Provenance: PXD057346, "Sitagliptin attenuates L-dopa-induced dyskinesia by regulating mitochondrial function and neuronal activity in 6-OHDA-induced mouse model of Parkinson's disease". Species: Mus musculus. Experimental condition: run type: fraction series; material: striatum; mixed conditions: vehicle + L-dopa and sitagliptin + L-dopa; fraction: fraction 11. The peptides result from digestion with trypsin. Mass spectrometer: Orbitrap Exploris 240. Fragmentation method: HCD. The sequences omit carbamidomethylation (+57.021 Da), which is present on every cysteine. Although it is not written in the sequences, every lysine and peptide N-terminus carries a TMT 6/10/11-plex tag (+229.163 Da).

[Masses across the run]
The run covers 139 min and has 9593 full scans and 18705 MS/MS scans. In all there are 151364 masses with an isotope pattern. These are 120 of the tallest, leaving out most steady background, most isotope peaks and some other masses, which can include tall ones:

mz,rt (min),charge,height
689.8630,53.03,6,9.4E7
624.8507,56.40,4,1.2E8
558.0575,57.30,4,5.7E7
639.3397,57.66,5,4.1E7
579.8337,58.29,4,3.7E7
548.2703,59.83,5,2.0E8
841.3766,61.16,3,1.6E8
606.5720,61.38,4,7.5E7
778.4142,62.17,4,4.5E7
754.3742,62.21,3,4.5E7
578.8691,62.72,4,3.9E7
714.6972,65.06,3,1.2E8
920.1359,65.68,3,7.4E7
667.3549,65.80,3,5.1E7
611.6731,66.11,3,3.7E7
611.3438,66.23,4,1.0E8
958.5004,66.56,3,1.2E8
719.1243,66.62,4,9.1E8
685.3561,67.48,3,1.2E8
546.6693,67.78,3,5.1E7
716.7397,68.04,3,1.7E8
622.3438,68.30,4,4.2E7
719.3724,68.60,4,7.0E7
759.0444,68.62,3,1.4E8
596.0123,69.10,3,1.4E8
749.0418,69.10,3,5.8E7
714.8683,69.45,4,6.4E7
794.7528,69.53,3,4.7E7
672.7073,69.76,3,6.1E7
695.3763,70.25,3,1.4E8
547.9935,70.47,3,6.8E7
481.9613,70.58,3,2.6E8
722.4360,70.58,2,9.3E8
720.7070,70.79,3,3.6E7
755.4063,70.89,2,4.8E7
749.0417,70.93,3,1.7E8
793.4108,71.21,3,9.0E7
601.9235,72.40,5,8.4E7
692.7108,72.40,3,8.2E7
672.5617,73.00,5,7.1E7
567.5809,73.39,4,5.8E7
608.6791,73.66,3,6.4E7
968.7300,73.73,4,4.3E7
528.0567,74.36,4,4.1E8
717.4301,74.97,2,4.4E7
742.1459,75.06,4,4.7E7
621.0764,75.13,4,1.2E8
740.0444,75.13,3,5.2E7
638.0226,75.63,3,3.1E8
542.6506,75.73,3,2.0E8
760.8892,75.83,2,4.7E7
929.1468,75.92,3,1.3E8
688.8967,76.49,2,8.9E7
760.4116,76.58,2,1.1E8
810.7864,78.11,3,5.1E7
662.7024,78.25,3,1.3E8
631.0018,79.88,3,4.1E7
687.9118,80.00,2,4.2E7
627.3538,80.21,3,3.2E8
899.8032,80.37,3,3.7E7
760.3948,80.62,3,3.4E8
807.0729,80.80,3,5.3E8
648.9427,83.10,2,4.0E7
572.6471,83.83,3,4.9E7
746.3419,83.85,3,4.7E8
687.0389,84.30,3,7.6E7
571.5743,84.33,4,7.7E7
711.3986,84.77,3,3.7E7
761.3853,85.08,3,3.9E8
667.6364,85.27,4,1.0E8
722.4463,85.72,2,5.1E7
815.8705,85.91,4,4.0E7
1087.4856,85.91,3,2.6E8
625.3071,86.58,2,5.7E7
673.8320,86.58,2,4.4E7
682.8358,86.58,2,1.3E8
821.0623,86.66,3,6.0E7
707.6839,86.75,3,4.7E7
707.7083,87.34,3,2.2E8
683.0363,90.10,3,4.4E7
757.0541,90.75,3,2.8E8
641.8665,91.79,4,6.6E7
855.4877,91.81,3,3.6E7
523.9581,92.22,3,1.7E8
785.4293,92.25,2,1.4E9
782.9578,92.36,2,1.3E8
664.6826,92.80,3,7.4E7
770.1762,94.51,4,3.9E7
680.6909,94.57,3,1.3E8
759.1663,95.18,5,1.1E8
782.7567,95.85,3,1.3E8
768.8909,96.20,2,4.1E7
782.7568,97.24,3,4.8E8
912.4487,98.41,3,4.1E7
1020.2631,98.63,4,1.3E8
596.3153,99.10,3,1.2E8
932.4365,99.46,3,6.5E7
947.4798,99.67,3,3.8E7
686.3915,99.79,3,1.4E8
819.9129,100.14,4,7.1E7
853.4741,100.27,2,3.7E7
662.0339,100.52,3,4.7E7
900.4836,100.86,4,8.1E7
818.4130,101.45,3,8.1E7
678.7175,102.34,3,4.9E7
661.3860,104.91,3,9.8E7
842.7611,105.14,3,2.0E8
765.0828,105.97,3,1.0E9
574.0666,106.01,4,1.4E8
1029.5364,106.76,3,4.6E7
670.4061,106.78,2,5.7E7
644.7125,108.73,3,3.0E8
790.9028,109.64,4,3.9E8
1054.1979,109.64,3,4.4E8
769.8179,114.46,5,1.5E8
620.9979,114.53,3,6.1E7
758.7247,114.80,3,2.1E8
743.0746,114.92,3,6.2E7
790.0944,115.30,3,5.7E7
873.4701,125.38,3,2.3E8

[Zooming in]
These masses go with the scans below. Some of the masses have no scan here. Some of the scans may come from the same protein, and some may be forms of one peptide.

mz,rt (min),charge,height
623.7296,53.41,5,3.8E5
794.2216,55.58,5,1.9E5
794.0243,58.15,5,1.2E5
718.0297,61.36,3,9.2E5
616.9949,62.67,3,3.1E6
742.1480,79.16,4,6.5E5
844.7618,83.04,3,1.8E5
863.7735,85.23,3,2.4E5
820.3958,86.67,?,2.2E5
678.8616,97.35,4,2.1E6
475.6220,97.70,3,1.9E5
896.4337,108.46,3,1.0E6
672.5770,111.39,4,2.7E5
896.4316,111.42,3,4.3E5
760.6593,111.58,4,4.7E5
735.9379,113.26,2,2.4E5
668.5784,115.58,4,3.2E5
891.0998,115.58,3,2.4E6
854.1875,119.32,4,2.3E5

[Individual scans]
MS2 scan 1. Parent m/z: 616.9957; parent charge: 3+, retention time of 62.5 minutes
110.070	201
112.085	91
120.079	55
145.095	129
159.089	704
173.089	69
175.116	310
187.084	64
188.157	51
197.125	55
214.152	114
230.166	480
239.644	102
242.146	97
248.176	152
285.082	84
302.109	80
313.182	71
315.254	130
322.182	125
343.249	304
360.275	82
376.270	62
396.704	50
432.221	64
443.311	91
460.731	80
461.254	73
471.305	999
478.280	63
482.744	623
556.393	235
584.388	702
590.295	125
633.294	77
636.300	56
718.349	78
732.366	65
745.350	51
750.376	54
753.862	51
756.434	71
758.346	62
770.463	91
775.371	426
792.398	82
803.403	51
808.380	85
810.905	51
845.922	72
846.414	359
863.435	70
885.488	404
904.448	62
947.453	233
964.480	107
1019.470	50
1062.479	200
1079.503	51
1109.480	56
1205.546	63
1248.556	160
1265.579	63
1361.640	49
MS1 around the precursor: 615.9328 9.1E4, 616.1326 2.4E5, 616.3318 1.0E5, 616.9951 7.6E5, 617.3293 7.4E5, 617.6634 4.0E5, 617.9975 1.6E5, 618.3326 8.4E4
Leading candidate: LQIWDTAGQERFR
How sure: 45%
Lower-ranked matches: LQLWDTAGQERFR (45%); IQLWDTAGQERFR (5%)
These differ only by I and L, which have the same mass.
Protein: Ras-related protein Rab-14 (Rab14, Q91V41) (or a close relative)
Peak assignments for the first candidate:
112.085: immonium R-NH3
120.079: immonium F
145.095: internal TA-CO
159.089: immonium W
173.089: internal TA
175.116: y1
214.152: internal QI-CO
230.166: cleaved tag
239.644: y3^2
242.146: internal QI
302.109: internal WD
315.254: a1
322.182: y2
343.249: b1
396.704: y6^2
432.221: y7^2
443.311: a2
461.254: y3-NH3
471.305: b2
478.280: y3
482.744: y8^2
556.393: a3
584.388: b3
590.295: y4-NH3
633.294: y10^2
718.349: y5-NH3
745.350: y12-NH3^2
753.862: y12^2
770.463: b4
775.371: y6-NH3
792.398: y6
846.414: y7-NH3
863.435: y7
885.488: b5
947.453: y8-NH3
964.480: y8
1062.479: y9-NH3
1079.503: y9
1248.556: y10-NH3
1265.579: y10
1361.640: y11-NH3

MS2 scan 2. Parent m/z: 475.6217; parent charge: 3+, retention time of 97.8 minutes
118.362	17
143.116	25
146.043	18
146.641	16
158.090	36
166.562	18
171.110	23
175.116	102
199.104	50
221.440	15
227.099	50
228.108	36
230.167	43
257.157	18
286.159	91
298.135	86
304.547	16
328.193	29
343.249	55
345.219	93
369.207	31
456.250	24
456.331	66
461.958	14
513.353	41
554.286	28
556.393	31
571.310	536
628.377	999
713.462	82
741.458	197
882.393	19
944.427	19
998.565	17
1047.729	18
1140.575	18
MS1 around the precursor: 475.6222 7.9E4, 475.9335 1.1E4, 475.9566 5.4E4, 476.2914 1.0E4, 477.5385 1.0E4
Leading candidate: LLGDLLPEAVR
How sure: 99%
Protein: Probable E3 ubiquitin-protein ligase IRF2BPL (Irf2bpl, Q8K3X4)
Peak assignments:
143.116: internal LG-CO
158.090: y1-NH3
171.110: internal LG
175.116: y1
199.104: internal PE-CO
227.099: internal PE
230.167: cleaved tag
257.157: y2-NH3
286.159: y5^2
298.135: internal PEA
328.193: y3-NH3
343.249: b1
345.219: y3
456.250: y4-H2O
456.331: b2
513.353: b3
554.286: y5-NH3
571.310: y5
628.377: b4
713.462: a5
741.458: b5

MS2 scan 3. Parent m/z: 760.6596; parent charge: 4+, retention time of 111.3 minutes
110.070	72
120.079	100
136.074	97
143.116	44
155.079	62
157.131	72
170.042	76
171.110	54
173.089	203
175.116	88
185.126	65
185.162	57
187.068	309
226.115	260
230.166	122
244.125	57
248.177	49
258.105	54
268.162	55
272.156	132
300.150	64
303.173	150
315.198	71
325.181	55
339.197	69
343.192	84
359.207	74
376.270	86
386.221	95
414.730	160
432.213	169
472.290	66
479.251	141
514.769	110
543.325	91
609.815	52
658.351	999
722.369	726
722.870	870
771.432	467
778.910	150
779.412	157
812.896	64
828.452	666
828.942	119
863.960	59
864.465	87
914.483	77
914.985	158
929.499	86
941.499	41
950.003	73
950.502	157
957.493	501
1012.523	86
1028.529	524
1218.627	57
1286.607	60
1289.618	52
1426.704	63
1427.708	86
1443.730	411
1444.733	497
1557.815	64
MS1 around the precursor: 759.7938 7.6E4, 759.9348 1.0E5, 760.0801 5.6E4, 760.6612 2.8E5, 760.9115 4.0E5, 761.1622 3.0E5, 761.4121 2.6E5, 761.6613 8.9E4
Leading candidate: EIADLGEALATAVIPQWQKDEQR
How sure: 99%
Protein: Alanine--tRNA ligase, cytoplasmic (Aars1, Q8BGQ7)
Peak assignments:
143.116: internal LG-CO
155.079: internal AT-H2O
157.131: internal IA-CO
171.110: internal LG
173.089: internal AT
175.116: y1
185.126: internal IA
187.068: internal AD
226.115: internal PQ
230.166: cleaved tag
244.125: internal ATA
258.105: internal EQ
272.156: internal TAV
300.150: internal IAD
303.173: y2
339.197: internal IPQ
343.192: internal ATAV
359.207: b1
432.213: y3
472.290: b2
543.325: b3
609.815: y7^2
658.351: b4
722.369: y9^2
722.870: y9^2 M+1
771.432: b5
778.910: y10^2
779.412: y10^2 M+1
828.452: b6
863.960: y12^2
864.465: y12^2 M+1
914.483: y13^2
914.985: y13^2 M+1
929.499: a7
950.003: y14^2
950.502: y14^2 M+1
957.493: b7
1012.523: internal PQWQKD
1028.529: b8
1218.627: y7
1426.704: y9-NH3
1427.708: y9-NH3 M+1
1443.730: y9
1444.733: y9 M+1

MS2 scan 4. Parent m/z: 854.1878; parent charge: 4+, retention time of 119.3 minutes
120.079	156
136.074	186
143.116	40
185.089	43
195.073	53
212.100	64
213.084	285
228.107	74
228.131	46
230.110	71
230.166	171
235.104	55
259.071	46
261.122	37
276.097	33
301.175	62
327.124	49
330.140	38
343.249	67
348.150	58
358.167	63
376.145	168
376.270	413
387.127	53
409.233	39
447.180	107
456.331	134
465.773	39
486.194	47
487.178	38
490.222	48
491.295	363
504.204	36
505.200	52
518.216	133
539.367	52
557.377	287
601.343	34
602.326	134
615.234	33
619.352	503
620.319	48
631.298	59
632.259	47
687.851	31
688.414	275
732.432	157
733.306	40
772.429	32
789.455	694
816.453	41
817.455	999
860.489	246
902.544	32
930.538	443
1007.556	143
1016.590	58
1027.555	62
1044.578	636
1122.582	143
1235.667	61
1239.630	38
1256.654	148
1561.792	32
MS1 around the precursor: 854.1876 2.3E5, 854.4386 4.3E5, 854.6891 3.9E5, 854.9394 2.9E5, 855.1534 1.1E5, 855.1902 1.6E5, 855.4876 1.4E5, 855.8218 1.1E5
Leading candidate: LLTMEINPDYAAITQQM(ox)LDFAGLQDK
How sure: 99%
Protein: Catechol O-methyltransferase (Comt, O88587)
Peak assignments:
120.079: immonium F
136.074: immonium Y
185.089: internal PD-CO
212.100: internal NP
213.084: internal PD
228.131: internal IN
230.110: internal TQ
230.166: cleaved tag
235.104: internal YA
261.122: internal M(ox)L
276.097: internal QM(ox)
301.175: y3-H2O^2
327.124: internal NPD
343.249: b1
358.167: internal TQQ
376.145: internal PDY
376.270: y1
447.180: internal PDYA
456.331: b2
491.295: y2
504.204: internal QM(ox)LD
505.200: internal TQQM(ox)
518.216: internal PDYAA
539.367: b3-H2O
557.377: b3
601.343: y3-H2O
602.326: y3-NH3
619.352: y3
631.298: internal PDYAAI
688.414: b4
732.432: y4
772.429: y5-NH3
789.455: y5
817.455: b5
860.489: y6
902.544: a6
930.538: b6
1007.556: y7
1016.590: a7
1027.555: b7-NH3
1044.578: b7
1122.582: y8
1235.667: y9
1239.630: b9-NH3
1256.654: b9
1561.792: b12

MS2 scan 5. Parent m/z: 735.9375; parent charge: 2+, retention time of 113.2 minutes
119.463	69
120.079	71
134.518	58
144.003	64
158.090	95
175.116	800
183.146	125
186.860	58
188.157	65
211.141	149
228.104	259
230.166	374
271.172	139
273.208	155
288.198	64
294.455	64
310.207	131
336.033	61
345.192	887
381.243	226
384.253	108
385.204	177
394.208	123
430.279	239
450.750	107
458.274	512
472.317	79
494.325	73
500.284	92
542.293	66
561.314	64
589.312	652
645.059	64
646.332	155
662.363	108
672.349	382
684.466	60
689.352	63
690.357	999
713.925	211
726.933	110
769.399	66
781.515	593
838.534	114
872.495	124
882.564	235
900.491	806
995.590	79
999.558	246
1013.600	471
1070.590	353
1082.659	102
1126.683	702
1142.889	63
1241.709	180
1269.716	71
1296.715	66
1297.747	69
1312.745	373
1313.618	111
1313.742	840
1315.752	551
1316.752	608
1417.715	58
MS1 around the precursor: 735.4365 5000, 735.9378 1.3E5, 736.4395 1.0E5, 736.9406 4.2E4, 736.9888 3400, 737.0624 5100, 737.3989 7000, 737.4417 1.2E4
Leading candidate: DIMTPLVALLR
How sure: 99%
Protein: HEAT repeat-containing protein 3 (Heatr3, Q8BQM4)
Peak assignments:
158.090: y1-NH3
175.116: y1
183.146: internal PL-CO
211.141: internal PL
230.166: cleaved tag
271.172: y2-NH3
288.198: y2
310.207: internal PLV
345.192: b1
381.243: internal PLVA
384.253: y3-NH3
430.279: a2
458.274: b2
472.317: y4
494.325: internal PLVAL
561.314: a3
589.312: b3
662.363: a4
672.349: b4-H2O
684.466: y6
690.357: b4
726.933: prec-H2O^2
769.399: b5-H2O
781.515: y7
872.495: a6
882.564: y8
900.491: b6
995.590: y9-H2O
999.558: b7
1013.600: y9
1070.590: b8
1126.683: y10

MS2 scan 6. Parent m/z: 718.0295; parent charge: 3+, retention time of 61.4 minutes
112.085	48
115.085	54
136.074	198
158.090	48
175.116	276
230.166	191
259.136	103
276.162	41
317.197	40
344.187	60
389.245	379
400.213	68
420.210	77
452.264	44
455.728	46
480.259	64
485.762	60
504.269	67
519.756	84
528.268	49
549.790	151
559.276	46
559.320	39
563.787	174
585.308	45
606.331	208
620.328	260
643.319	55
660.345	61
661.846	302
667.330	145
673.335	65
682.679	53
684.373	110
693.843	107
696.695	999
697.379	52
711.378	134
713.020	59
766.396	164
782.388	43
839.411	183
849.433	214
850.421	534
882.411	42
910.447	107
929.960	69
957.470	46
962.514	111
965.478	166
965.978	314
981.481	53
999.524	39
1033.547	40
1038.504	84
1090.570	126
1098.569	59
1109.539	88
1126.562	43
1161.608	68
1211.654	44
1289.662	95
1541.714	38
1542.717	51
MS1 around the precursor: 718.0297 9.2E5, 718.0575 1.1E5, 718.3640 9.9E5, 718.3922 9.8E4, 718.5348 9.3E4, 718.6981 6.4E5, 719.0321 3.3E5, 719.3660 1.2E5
Leading candidate: SYYRGAAGALM(ox)VYDITR
How sure: 99%
Protein: Ras-related protein Rab-14 (Rab14, Q91V41)
Peak assignments:
112.085: immonium R-NH3
136.074: immonium Y
158.090: y1-NH3
175.116: y1
230.166: cleaved tag
259.136: y2-NH3
276.162: y2
317.197: b1
389.245: y3
400.213: b4^2
420.210: b5-NH3^2
452.264: a2
455.728: b6-NH3^2
480.259: b2
504.269: y4
519.756: b8-NH3^2
528.268: b8^2
563.787: b9^2
620.328: b10^2
643.319: b3
667.330: y5
693.843: b11^2
696.695: prec-CH4SO^3
766.396: y6
782.388: b4-NH3
839.411: b5-NH3
849.433: y7-CH4SO
910.447: b6-NH3
929.960: b15-H2O^2
962.514: y8-CH4SO
981.481: b7-NH3
1033.547: y9-CH4SO
1038.504: b8-NH3
1090.570: y10-CH4SO
1098.569: a9
1109.539: b9-NH3
1126.562: b9
1161.608: y11-CH4SO
1289.662: y13-CH4SO

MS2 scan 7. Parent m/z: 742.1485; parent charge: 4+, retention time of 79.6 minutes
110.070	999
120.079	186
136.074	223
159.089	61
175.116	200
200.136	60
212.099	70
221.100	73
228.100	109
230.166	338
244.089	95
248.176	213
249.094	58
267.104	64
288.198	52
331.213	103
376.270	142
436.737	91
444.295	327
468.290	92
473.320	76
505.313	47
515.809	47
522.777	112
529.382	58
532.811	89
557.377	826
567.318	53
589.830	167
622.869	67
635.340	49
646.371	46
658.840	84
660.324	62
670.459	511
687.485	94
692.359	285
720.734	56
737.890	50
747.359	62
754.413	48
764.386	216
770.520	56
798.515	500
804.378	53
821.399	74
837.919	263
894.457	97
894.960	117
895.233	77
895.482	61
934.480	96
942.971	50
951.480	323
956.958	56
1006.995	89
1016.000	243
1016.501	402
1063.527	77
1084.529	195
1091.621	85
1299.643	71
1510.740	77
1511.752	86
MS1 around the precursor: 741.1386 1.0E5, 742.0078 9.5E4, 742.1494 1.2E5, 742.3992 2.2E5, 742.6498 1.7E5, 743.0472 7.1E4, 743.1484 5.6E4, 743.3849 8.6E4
Leading candidate: TIIIQHENIFPNPRELEGPIYSR
How sure: 99%
Protein: SLIT-ROBO Rho GTPase-activating protein 2 (Srgap2, Q91Z67)
Peak assignments:
110.070: immonium H
120.079: immonium F
136.074: immonium Y
175.116: y1
212.099: internal PN
230.166: cleaved tag
244.089: internal EN
249.094: internal HE-H2O
267.104: internal HE
331.213: b1
444.295: b2
468.290: b6^2
529.382: a3
532.811: b7^2
557.377: b3
589.830: b8^2
635.340: y5
646.371: b9^2
658.840: y11^2
670.459: b4
692.359: y6
737.890: prec-NH3^4
764.386: y13^2
770.520: a5
798.515: b5
804.378: y7-NH3
821.399: y7
837.919: y14^2
894.457: y15^2
894.960: y15^2 M+1
934.480: y8
942.971: y16-NH3^2
951.480: y16^2
1006.995: y17-H2O^2
1016.000: y17^2
1016.501: y17^2 M+1
1063.527: y9
1084.529: y18^2
1299.643: y11-NH3
1510.740: y13-NH3
1511.752: y13-NH3 M+1

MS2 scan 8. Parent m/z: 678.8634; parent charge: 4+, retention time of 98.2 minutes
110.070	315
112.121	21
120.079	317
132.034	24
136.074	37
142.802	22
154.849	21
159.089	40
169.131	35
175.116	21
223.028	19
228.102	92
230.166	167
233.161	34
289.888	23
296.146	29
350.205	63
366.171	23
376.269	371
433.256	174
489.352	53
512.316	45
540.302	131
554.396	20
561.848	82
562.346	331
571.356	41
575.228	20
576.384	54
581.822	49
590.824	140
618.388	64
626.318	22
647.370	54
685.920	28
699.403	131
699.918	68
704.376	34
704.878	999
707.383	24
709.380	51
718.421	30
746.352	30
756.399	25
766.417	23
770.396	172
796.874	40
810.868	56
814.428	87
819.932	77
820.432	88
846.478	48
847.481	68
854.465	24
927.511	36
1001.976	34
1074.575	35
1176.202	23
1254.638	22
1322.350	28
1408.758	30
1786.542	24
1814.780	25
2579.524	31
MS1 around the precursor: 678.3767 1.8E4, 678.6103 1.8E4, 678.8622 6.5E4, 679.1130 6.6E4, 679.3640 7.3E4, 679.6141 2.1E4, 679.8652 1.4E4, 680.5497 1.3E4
Leading candidate: KYDVDTLDMVFLDHWK
How sure: 99%
Protein: Catechol O-methyltransferase (Comt, O88587)
Peak assignments:
110.070: immonium H
120.079: immonium F
136.074: immonium Y
159.089: immonium W
230.166: cleaved tag
350.205: y3^2
366.171: internal LDH
376.269: y1
433.256: b3^2
540.302: b5^2
562.346: y2
581.822: b6-H2O^2
590.824: b6^2
647.370: b7^2
699.403: y3
704.878: b8^2
770.396: b9^2
814.428: y4
819.932: b10^2
820.432: b10^2 M+1
927.511: y5
1074.575: y6
1408.758: b8

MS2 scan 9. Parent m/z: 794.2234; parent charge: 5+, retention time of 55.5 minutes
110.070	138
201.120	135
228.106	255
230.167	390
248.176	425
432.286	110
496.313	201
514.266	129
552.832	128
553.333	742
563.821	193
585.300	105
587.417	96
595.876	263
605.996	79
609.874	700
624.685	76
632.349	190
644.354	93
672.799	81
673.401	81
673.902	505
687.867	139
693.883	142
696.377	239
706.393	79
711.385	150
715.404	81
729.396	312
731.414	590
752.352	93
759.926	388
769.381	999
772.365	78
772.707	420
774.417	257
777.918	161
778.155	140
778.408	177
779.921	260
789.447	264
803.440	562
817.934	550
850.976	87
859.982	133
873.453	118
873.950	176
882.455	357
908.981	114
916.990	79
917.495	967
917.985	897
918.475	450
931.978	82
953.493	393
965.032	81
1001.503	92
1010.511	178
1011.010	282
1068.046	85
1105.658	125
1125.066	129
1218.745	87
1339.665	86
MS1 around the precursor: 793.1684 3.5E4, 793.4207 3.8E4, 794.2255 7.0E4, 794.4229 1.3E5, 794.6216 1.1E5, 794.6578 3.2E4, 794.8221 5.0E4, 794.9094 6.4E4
Leading candidate: KIYQNIQDGSLDLDAAESGVQHKPSAPQGGR
How sure: 85%
Lower-ranked matches: KIYQNIQDGSLDLNAAESGVQHKPSAPQGGR with an M+1 precursor (10%)
The fragments do not clearly separate these candidates.
Protein: Ras-related protein Rab-14 (Rab14, Q91V41) (or a close relative)
Peak assignments for the first candidate:
110.070: immonium H
201.120: internal SL
230.167: cleaved tag
432.286: b3^2
496.313: b4^2
514.266: y5
553.333: b5^2
563.821: y9^2
585.300: y6
587.417: b1
609.874: b6^2
632.349: y10^2
673.902: b7^2
687.867: y11-NH3^2
696.377: y11^2
731.414: b8^2
752.352: y8-NH3
759.926: b9^2
769.381: y8
774.417: y13^2
803.440: b10^2
817.934: y14^2
850.976: b11-H2O^2
859.982: b11^2
873.453: y15-H2O^2
873.950: y15-NH3^2
882.455: y15^2
908.981: b12-NH3^2
917.495: b12^2
953.493: y17^2
965.032: b13-H2O^2
1011.010: y18^2
1105.658: b5
1125.066: y20^2
1218.745: b6

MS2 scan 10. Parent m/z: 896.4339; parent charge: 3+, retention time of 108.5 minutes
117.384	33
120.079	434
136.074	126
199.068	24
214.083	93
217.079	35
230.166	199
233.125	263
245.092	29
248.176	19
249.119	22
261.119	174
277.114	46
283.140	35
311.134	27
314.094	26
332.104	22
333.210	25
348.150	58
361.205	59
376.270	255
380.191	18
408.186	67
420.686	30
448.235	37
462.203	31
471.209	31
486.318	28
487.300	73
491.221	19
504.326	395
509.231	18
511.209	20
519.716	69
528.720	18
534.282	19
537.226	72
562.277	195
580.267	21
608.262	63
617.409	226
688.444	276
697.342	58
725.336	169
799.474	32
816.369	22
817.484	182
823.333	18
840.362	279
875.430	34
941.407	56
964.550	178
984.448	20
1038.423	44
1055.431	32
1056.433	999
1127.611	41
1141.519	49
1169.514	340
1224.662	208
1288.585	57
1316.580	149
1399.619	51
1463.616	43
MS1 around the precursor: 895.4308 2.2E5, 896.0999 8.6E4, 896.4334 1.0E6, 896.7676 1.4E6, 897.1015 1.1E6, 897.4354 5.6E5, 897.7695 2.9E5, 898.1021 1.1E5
Leading candidate: MSNYDTDLFM(ox)PYFEAIQK
How sure: 99%
Protein: Alanine--tRNA ligase, cytoplasmic (Aars1, Q8BGQ7)
Peak assignments:
120.079: immonium F
136.074: immonium Y
199.068: internal DT-H2O
217.079: internal DT
230.166: cleaved tag
233.125: internal PY-CO
245.092: internal M(ox)P
249.119: internal FE-CO
261.119: internal PY
277.114: internal FE
283.140: internal YF-CO
311.134: internal YF
314.094: internal DTD-H2O
332.104: internal DTD
333.210: a1
348.150: internal FEA
361.205: b1
376.270: y1
408.186: internal LFM(ox)
448.235: b2
486.318: y2-H2O
487.300: y2-NH3
504.326: y2
511.209: internal YFEA
534.282: a3
537.226: internal PYFE
562.277: b3
608.262: internal PYFEA
617.409: y3
688.444: y4
697.342: a4
725.336: b4
799.474: y5-H2O
817.484: y5
823.333: b5-NH3
840.362: b5
941.407: b6
964.550: y6
1038.423: b7-H2O
1056.433: b7
1127.611: y7
1141.519: a8
1169.514: b8
1224.662: y8
1288.585: a9
1316.580: b9
1399.619: b10-CH4SO
1463.616: b10

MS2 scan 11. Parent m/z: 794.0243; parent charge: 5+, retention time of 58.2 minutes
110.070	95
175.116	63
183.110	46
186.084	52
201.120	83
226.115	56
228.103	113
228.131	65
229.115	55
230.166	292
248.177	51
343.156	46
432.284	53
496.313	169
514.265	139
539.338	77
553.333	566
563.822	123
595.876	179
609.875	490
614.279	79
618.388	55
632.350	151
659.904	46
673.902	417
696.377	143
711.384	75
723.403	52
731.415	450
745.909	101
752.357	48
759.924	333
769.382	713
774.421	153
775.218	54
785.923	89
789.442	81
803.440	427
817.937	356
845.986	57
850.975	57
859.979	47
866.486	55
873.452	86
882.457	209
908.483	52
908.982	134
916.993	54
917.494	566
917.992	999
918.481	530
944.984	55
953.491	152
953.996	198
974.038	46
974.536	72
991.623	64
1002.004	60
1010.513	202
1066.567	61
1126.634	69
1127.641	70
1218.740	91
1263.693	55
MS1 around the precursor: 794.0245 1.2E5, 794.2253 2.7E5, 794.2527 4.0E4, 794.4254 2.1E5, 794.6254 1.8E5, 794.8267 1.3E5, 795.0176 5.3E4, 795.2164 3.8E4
Leading candidate: KIYQNIQDGSLDLNAAESGVQHKPSAPQGGR
How sure: 99%
Protein: Ras-related protein Rab-14 (Rab14, Q91V41)
Peak assignments:
110.070: immonium H
175.116: y1
183.110: internal SL-H2O
186.084: internal NA
201.120: internal SL
226.115: internal PQ
228.131: internal NI
229.115: internal LD
230.166: cleaved tag
343.156: internal DLN
432.284: b3^2
496.313: b4^2
514.265: y5
553.333: b5^2
563.822: y9^2
609.875: b6^2
632.350: y10^2
673.902: b7^2
696.377: y11^2
731.415: b8^2
745.909: y12^2
752.357: y8-NH3
759.924: b9^2
769.382: y8
774.421: y13^2
803.440: b10^2
817.937: y14^2
850.975: b11-H2O^2
859.979: b11^2
873.452: y15-H2O^2
882.457: y15^2
908.483: b12-H2O^2
908.982: b12-NH3^2
917.494: b12^2
917.992: b12^2 M+1
944.984: y17-NH3^2
953.491: y17^2
953.996: y17^2 M+1
974.038: b13^2
974.536: b13^2 M+1
991.623: b4
1002.004: y18-NH3^2
1010.513: y18^2
1066.567: b15^2
1126.634: y9
1127.641: y9 M+1
1218.740: b6
1263.693: y10

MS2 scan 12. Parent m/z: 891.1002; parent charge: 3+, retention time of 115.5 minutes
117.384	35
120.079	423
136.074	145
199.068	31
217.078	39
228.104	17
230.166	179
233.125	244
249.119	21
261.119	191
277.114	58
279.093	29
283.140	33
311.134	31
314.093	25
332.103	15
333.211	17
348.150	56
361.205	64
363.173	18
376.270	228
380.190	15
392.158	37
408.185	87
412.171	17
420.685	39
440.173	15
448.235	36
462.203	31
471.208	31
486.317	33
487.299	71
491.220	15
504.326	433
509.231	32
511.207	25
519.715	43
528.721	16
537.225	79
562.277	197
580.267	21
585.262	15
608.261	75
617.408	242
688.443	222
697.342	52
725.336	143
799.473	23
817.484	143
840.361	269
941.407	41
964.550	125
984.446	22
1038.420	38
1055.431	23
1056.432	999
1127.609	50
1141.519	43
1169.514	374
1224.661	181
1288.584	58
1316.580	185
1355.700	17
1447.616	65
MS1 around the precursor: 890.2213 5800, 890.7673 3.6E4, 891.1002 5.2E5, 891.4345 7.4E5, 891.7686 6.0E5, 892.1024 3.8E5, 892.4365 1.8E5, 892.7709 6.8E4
Compared with scan 10, the neutral mass is about 16.00 Da lighter. Shared peaks include that scan's y1, y2, y3, y4, y5, y6, y7 and y8. Shifted by that mass: scan 10's b10 to 1447.616.
Leading candidate: MSNYDTDLFMPYFEAIQK
How sure: 99%
Protein: Alanine--tRNA ligase, cytoplasmic (Aars1, Q8BGQ7)
Peak assignments:
120.079: immonium F
136.074: immonium Y
199.068: internal DT-H2O
217.078: internal DT
230.166: cleaved tag
233.125: internal PY-CO
249.119: internal FE-CO
261.119: internal PY
277.114: internal FE
279.093: internal YD
283.140: internal YF-CO
311.134: internal YF
314.093: internal DTD-H2O
332.103: internal DTD
333.211: a1
348.150: internal FEA
361.205: b1
376.270: y1
392.158: internal MPY
408.185: internal PYF
440.173: internal YFE
448.235: b2
486.317: y2-H2O
487.299: y2-NH3
504.326: y2
511.207: internal YFEA
537.225: internal PYFE
562.277: b3
608.261: internal PYFEA
617.408: y3
688.443: y4
697.342: a4
725.336: b4
799.473: y5-H2O
817.484: y5
840.361: b5
941.407: b6
964.550: y6
1038.420: b7-H2O
1056.432: b7
1127.609: y7
1141.519: a8
1169.514: b8
1224.661: y8
1288.584: a9
1316.580: b9
1355.700: y9
1447.616: b10

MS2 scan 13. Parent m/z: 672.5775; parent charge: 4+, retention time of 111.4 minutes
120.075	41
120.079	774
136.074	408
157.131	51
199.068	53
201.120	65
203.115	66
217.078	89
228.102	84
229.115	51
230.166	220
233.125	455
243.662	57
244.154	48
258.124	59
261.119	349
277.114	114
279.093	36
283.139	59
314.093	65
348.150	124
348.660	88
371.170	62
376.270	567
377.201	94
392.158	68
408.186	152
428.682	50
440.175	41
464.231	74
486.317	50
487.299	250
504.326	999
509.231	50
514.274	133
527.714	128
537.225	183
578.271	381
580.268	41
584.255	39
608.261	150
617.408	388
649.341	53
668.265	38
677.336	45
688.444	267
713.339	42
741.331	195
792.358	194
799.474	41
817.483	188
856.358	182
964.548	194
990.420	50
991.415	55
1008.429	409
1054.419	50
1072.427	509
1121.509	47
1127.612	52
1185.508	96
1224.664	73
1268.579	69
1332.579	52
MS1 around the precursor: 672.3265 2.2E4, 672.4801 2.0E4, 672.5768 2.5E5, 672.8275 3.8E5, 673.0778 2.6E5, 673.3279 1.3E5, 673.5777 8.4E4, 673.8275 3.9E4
The same neutral mass as scan 10, in a different charge state, but 3 min later. A modification may sit on another residue here, which would move the fragments between the two sites. Recurring here: that scan's y1, y2, y3, y4, y5, y6, y7 and y8.
Leading candidate: M(ox)SNYDTDLFMPYFEAIQK
How sure: 99%
Protein: Alanine--tRNA ligase, cytoplasmic (Aars1, Q8BGQ7)
Peak assignments:
120.079: immonium F
136.074: immonium Y
199.068: internal DT-H2O
201.120: internal DL-CO
217.078: internal DT
229.115: internal DL
230.166: cleaved tag
233.125: internal PY-CO
244.154: y2-NH3^2
261.119: internal PY
277.114: internal FE
279.093: internal YD
348.150: internal FEA
376.270: y1
377.201: b1
392.158: internal MPY
408.186: internal PYF
440.175: internal YFE
464.231: b2
486.317: y2-H2O
487.299: y2-NH3
504.326: y2
514.274: b3-CH4SO
537.225: internal PYFE
578.271: b3
608.261: internal PYFEA
617.408: y3
677.336: b4-CH4SO
688.444: y4
713.339: a4
741.331: b4
792.358: b5-CH4SO
799.474: y5-H2O
817.483: y5
856.358: b5
964.548: y6
1008.429: b7-CH4SO
1054.419: b7-H2O
1072.427: b7
1121.509: b8-CH4SO
1127.612: y7
1185.508: b8
1224.664: y8
1268.579: b9-CH4SO
1332.579: b9

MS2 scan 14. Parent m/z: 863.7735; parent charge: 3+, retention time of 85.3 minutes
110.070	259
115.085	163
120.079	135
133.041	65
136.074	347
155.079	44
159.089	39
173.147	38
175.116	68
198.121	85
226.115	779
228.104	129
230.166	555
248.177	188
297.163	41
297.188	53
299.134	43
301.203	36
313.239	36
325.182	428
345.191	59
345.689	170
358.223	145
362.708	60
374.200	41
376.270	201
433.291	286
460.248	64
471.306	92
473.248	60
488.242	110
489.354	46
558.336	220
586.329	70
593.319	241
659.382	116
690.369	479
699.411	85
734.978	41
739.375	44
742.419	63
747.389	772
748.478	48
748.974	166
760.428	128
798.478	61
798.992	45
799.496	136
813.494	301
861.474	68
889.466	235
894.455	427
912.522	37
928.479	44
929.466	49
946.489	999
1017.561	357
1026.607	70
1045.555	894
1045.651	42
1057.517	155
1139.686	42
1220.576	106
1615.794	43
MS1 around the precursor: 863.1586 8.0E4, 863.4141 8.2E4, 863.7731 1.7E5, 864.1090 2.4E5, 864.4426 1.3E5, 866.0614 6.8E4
Leading candidate: QLSTTEGVPQVYYFGPCGK
How sure: 99%
Protein: Casein kinase I isoform gamma-2 (Csnk1g2, Q8BVP5)
Peak assignments:
120.079: immonium F
133.041: immonium C(cam)
136.074: immonium Y
155.079: internal GP
198.121: internal PQ-CO
226.115: internal PQ
230.166: cleaved tag
297.163: y3^2
325.182: internal VPQ
345.689: y4^2
358.223: b1
374.200: y5^2
376.270: y1
433.291: y2
471.306: b2
488.242: internal PQVY
558.336: b3
593.319: y3
659.382: b4
690.369: y4
742.419: b5-H2O
747.389: y5
760.428: b5
861.474: a6
889.466: b6
894.455: y6
928.479: b7-H2O
929.466: b7-NH3
946.489: b7
1017.561: a8
1045.555: b8
1057.517: y7
1220.576: y8

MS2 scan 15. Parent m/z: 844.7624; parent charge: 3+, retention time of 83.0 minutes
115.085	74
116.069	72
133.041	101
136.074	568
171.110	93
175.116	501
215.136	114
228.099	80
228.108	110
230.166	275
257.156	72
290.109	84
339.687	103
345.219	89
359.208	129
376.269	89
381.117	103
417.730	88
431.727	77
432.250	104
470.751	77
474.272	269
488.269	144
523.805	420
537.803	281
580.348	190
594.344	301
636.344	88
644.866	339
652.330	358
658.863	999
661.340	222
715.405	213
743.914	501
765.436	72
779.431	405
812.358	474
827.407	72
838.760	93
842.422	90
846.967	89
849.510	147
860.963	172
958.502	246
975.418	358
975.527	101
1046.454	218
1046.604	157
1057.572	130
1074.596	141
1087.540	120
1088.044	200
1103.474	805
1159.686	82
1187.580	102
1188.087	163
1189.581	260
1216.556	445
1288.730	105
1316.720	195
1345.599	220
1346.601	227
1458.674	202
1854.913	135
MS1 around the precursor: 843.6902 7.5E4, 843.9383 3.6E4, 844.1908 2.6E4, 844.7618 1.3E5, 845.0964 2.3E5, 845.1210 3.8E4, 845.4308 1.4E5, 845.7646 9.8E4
Leading candidate: EYRPSLVLELGAYCGYSAVR
How sure: 99%
Protein: Catechol O-methyltransferase (Comt, O88587)
Peak assignments:
133.041: immonium C(cam)
136.074: immonium Y
171.110: internal LG
175.116: y1
230.166: cleaved tag
257.156: y2-NH3
339.687: b3^2
345.219: y3
359.208: b1
381.117: internal YCG
431.727: b5^2
432.250: y4
488.269: b6^2
537.803: b7^2
594.344: b8^2
652.330: y6
658.863: b9^2
661.340: b3-NH3
715.405: b10^2
743.914: b11^2
779.431: b12^2
812.358: y7
827.407: y15-NH3^2
838.760: prec-H2O^3
860.963: b13^2
958.502: b6-NH3
975.418: y8
975.527: b6
1046.454: y9
1046.604: a7
1057.572: b7-NH3
1074.596: b7
1087.540: y19^2
1088.044: y19^2 M+1
1103.474: y10
1216.556: y11
1288.730: a9
1316.720: b9
1345.599: y12
1346.601: y12 M+1
1458.674: y13
1854.913: y17

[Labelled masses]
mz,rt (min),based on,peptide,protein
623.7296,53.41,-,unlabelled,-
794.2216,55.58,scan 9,KIYQNIQDGSLDLDAAESGVQHKPSAPQGGR,Rab14 (or a close relative)
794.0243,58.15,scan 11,KIYQNIQDGSLDLNAAESGVQHKPSAPQGGR,Rab14
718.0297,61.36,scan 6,SYYRGAAGALM(ox)VYDITR,Rab14
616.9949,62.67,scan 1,LQIWDTAGQERFR (I or L uncertain),Rab14 (or a close relative)
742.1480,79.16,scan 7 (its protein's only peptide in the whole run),TIIIQHENIFPNPRELEGPIYSR,Srgap2 (rests on one peptide)
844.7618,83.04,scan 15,EYRPSLVLELGAYCGYSAVR,Comt
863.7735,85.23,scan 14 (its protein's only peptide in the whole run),QLSTTEGVPQVYYFGPCGK,Csnk1g2 (rests on one peptide)
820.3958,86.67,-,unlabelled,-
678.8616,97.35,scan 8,KYDVDTLDMVFLDHWK,Comt
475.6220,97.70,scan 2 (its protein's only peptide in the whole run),LLGDLLPEAVR,Irf2bpl (rests on one peptide)
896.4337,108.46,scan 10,MSNYDTDLFM(ox)PYFEAIQK,Aars1
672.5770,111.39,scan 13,M(ox)SNYDTDLFMPYFEAIQK,Aars1
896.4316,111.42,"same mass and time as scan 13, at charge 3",M(ox)SNYDTDLFMPYFEAIQK,Aars1
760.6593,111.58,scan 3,EIADLGEALATAVIPQWQKDEQR,Aars1
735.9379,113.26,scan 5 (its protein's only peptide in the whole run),DIMTPLVALLR,Heatr3 (rests on one peptide)
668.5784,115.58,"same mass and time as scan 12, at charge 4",MSNYDTDLFMPYFEAIQK,Aars1
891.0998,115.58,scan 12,MSNYDTDLFMPYFEAIQK,Aars1
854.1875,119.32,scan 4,LLTMEINPDYAAITQQM(ox)LDFAGLQDK,Comt

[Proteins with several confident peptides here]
- Scans 1, 6, 9 and 11: 4 peptides of Ras-related protein Rab-14 (Rab14, Q91V41). These scans cover residues 62-74, 79-95 and 171-201 of its 215 residues. 2 of the peptides could also come from a close relative.
- Scans 3, 10, 12 and 13: 2 peptides of Alanine--tRNA ligase, cytoplasmic (Aars1, Q8BGQ7). These scans cover residues 255-272 and 794-816 of its 968 residues.
- Scans 4, 8 and 15: 3 peptides of Catechol O-methyltransferase (Comt, O88587). These scans cover residues 99-118, 129-154 and 172-187 of its 265 residues.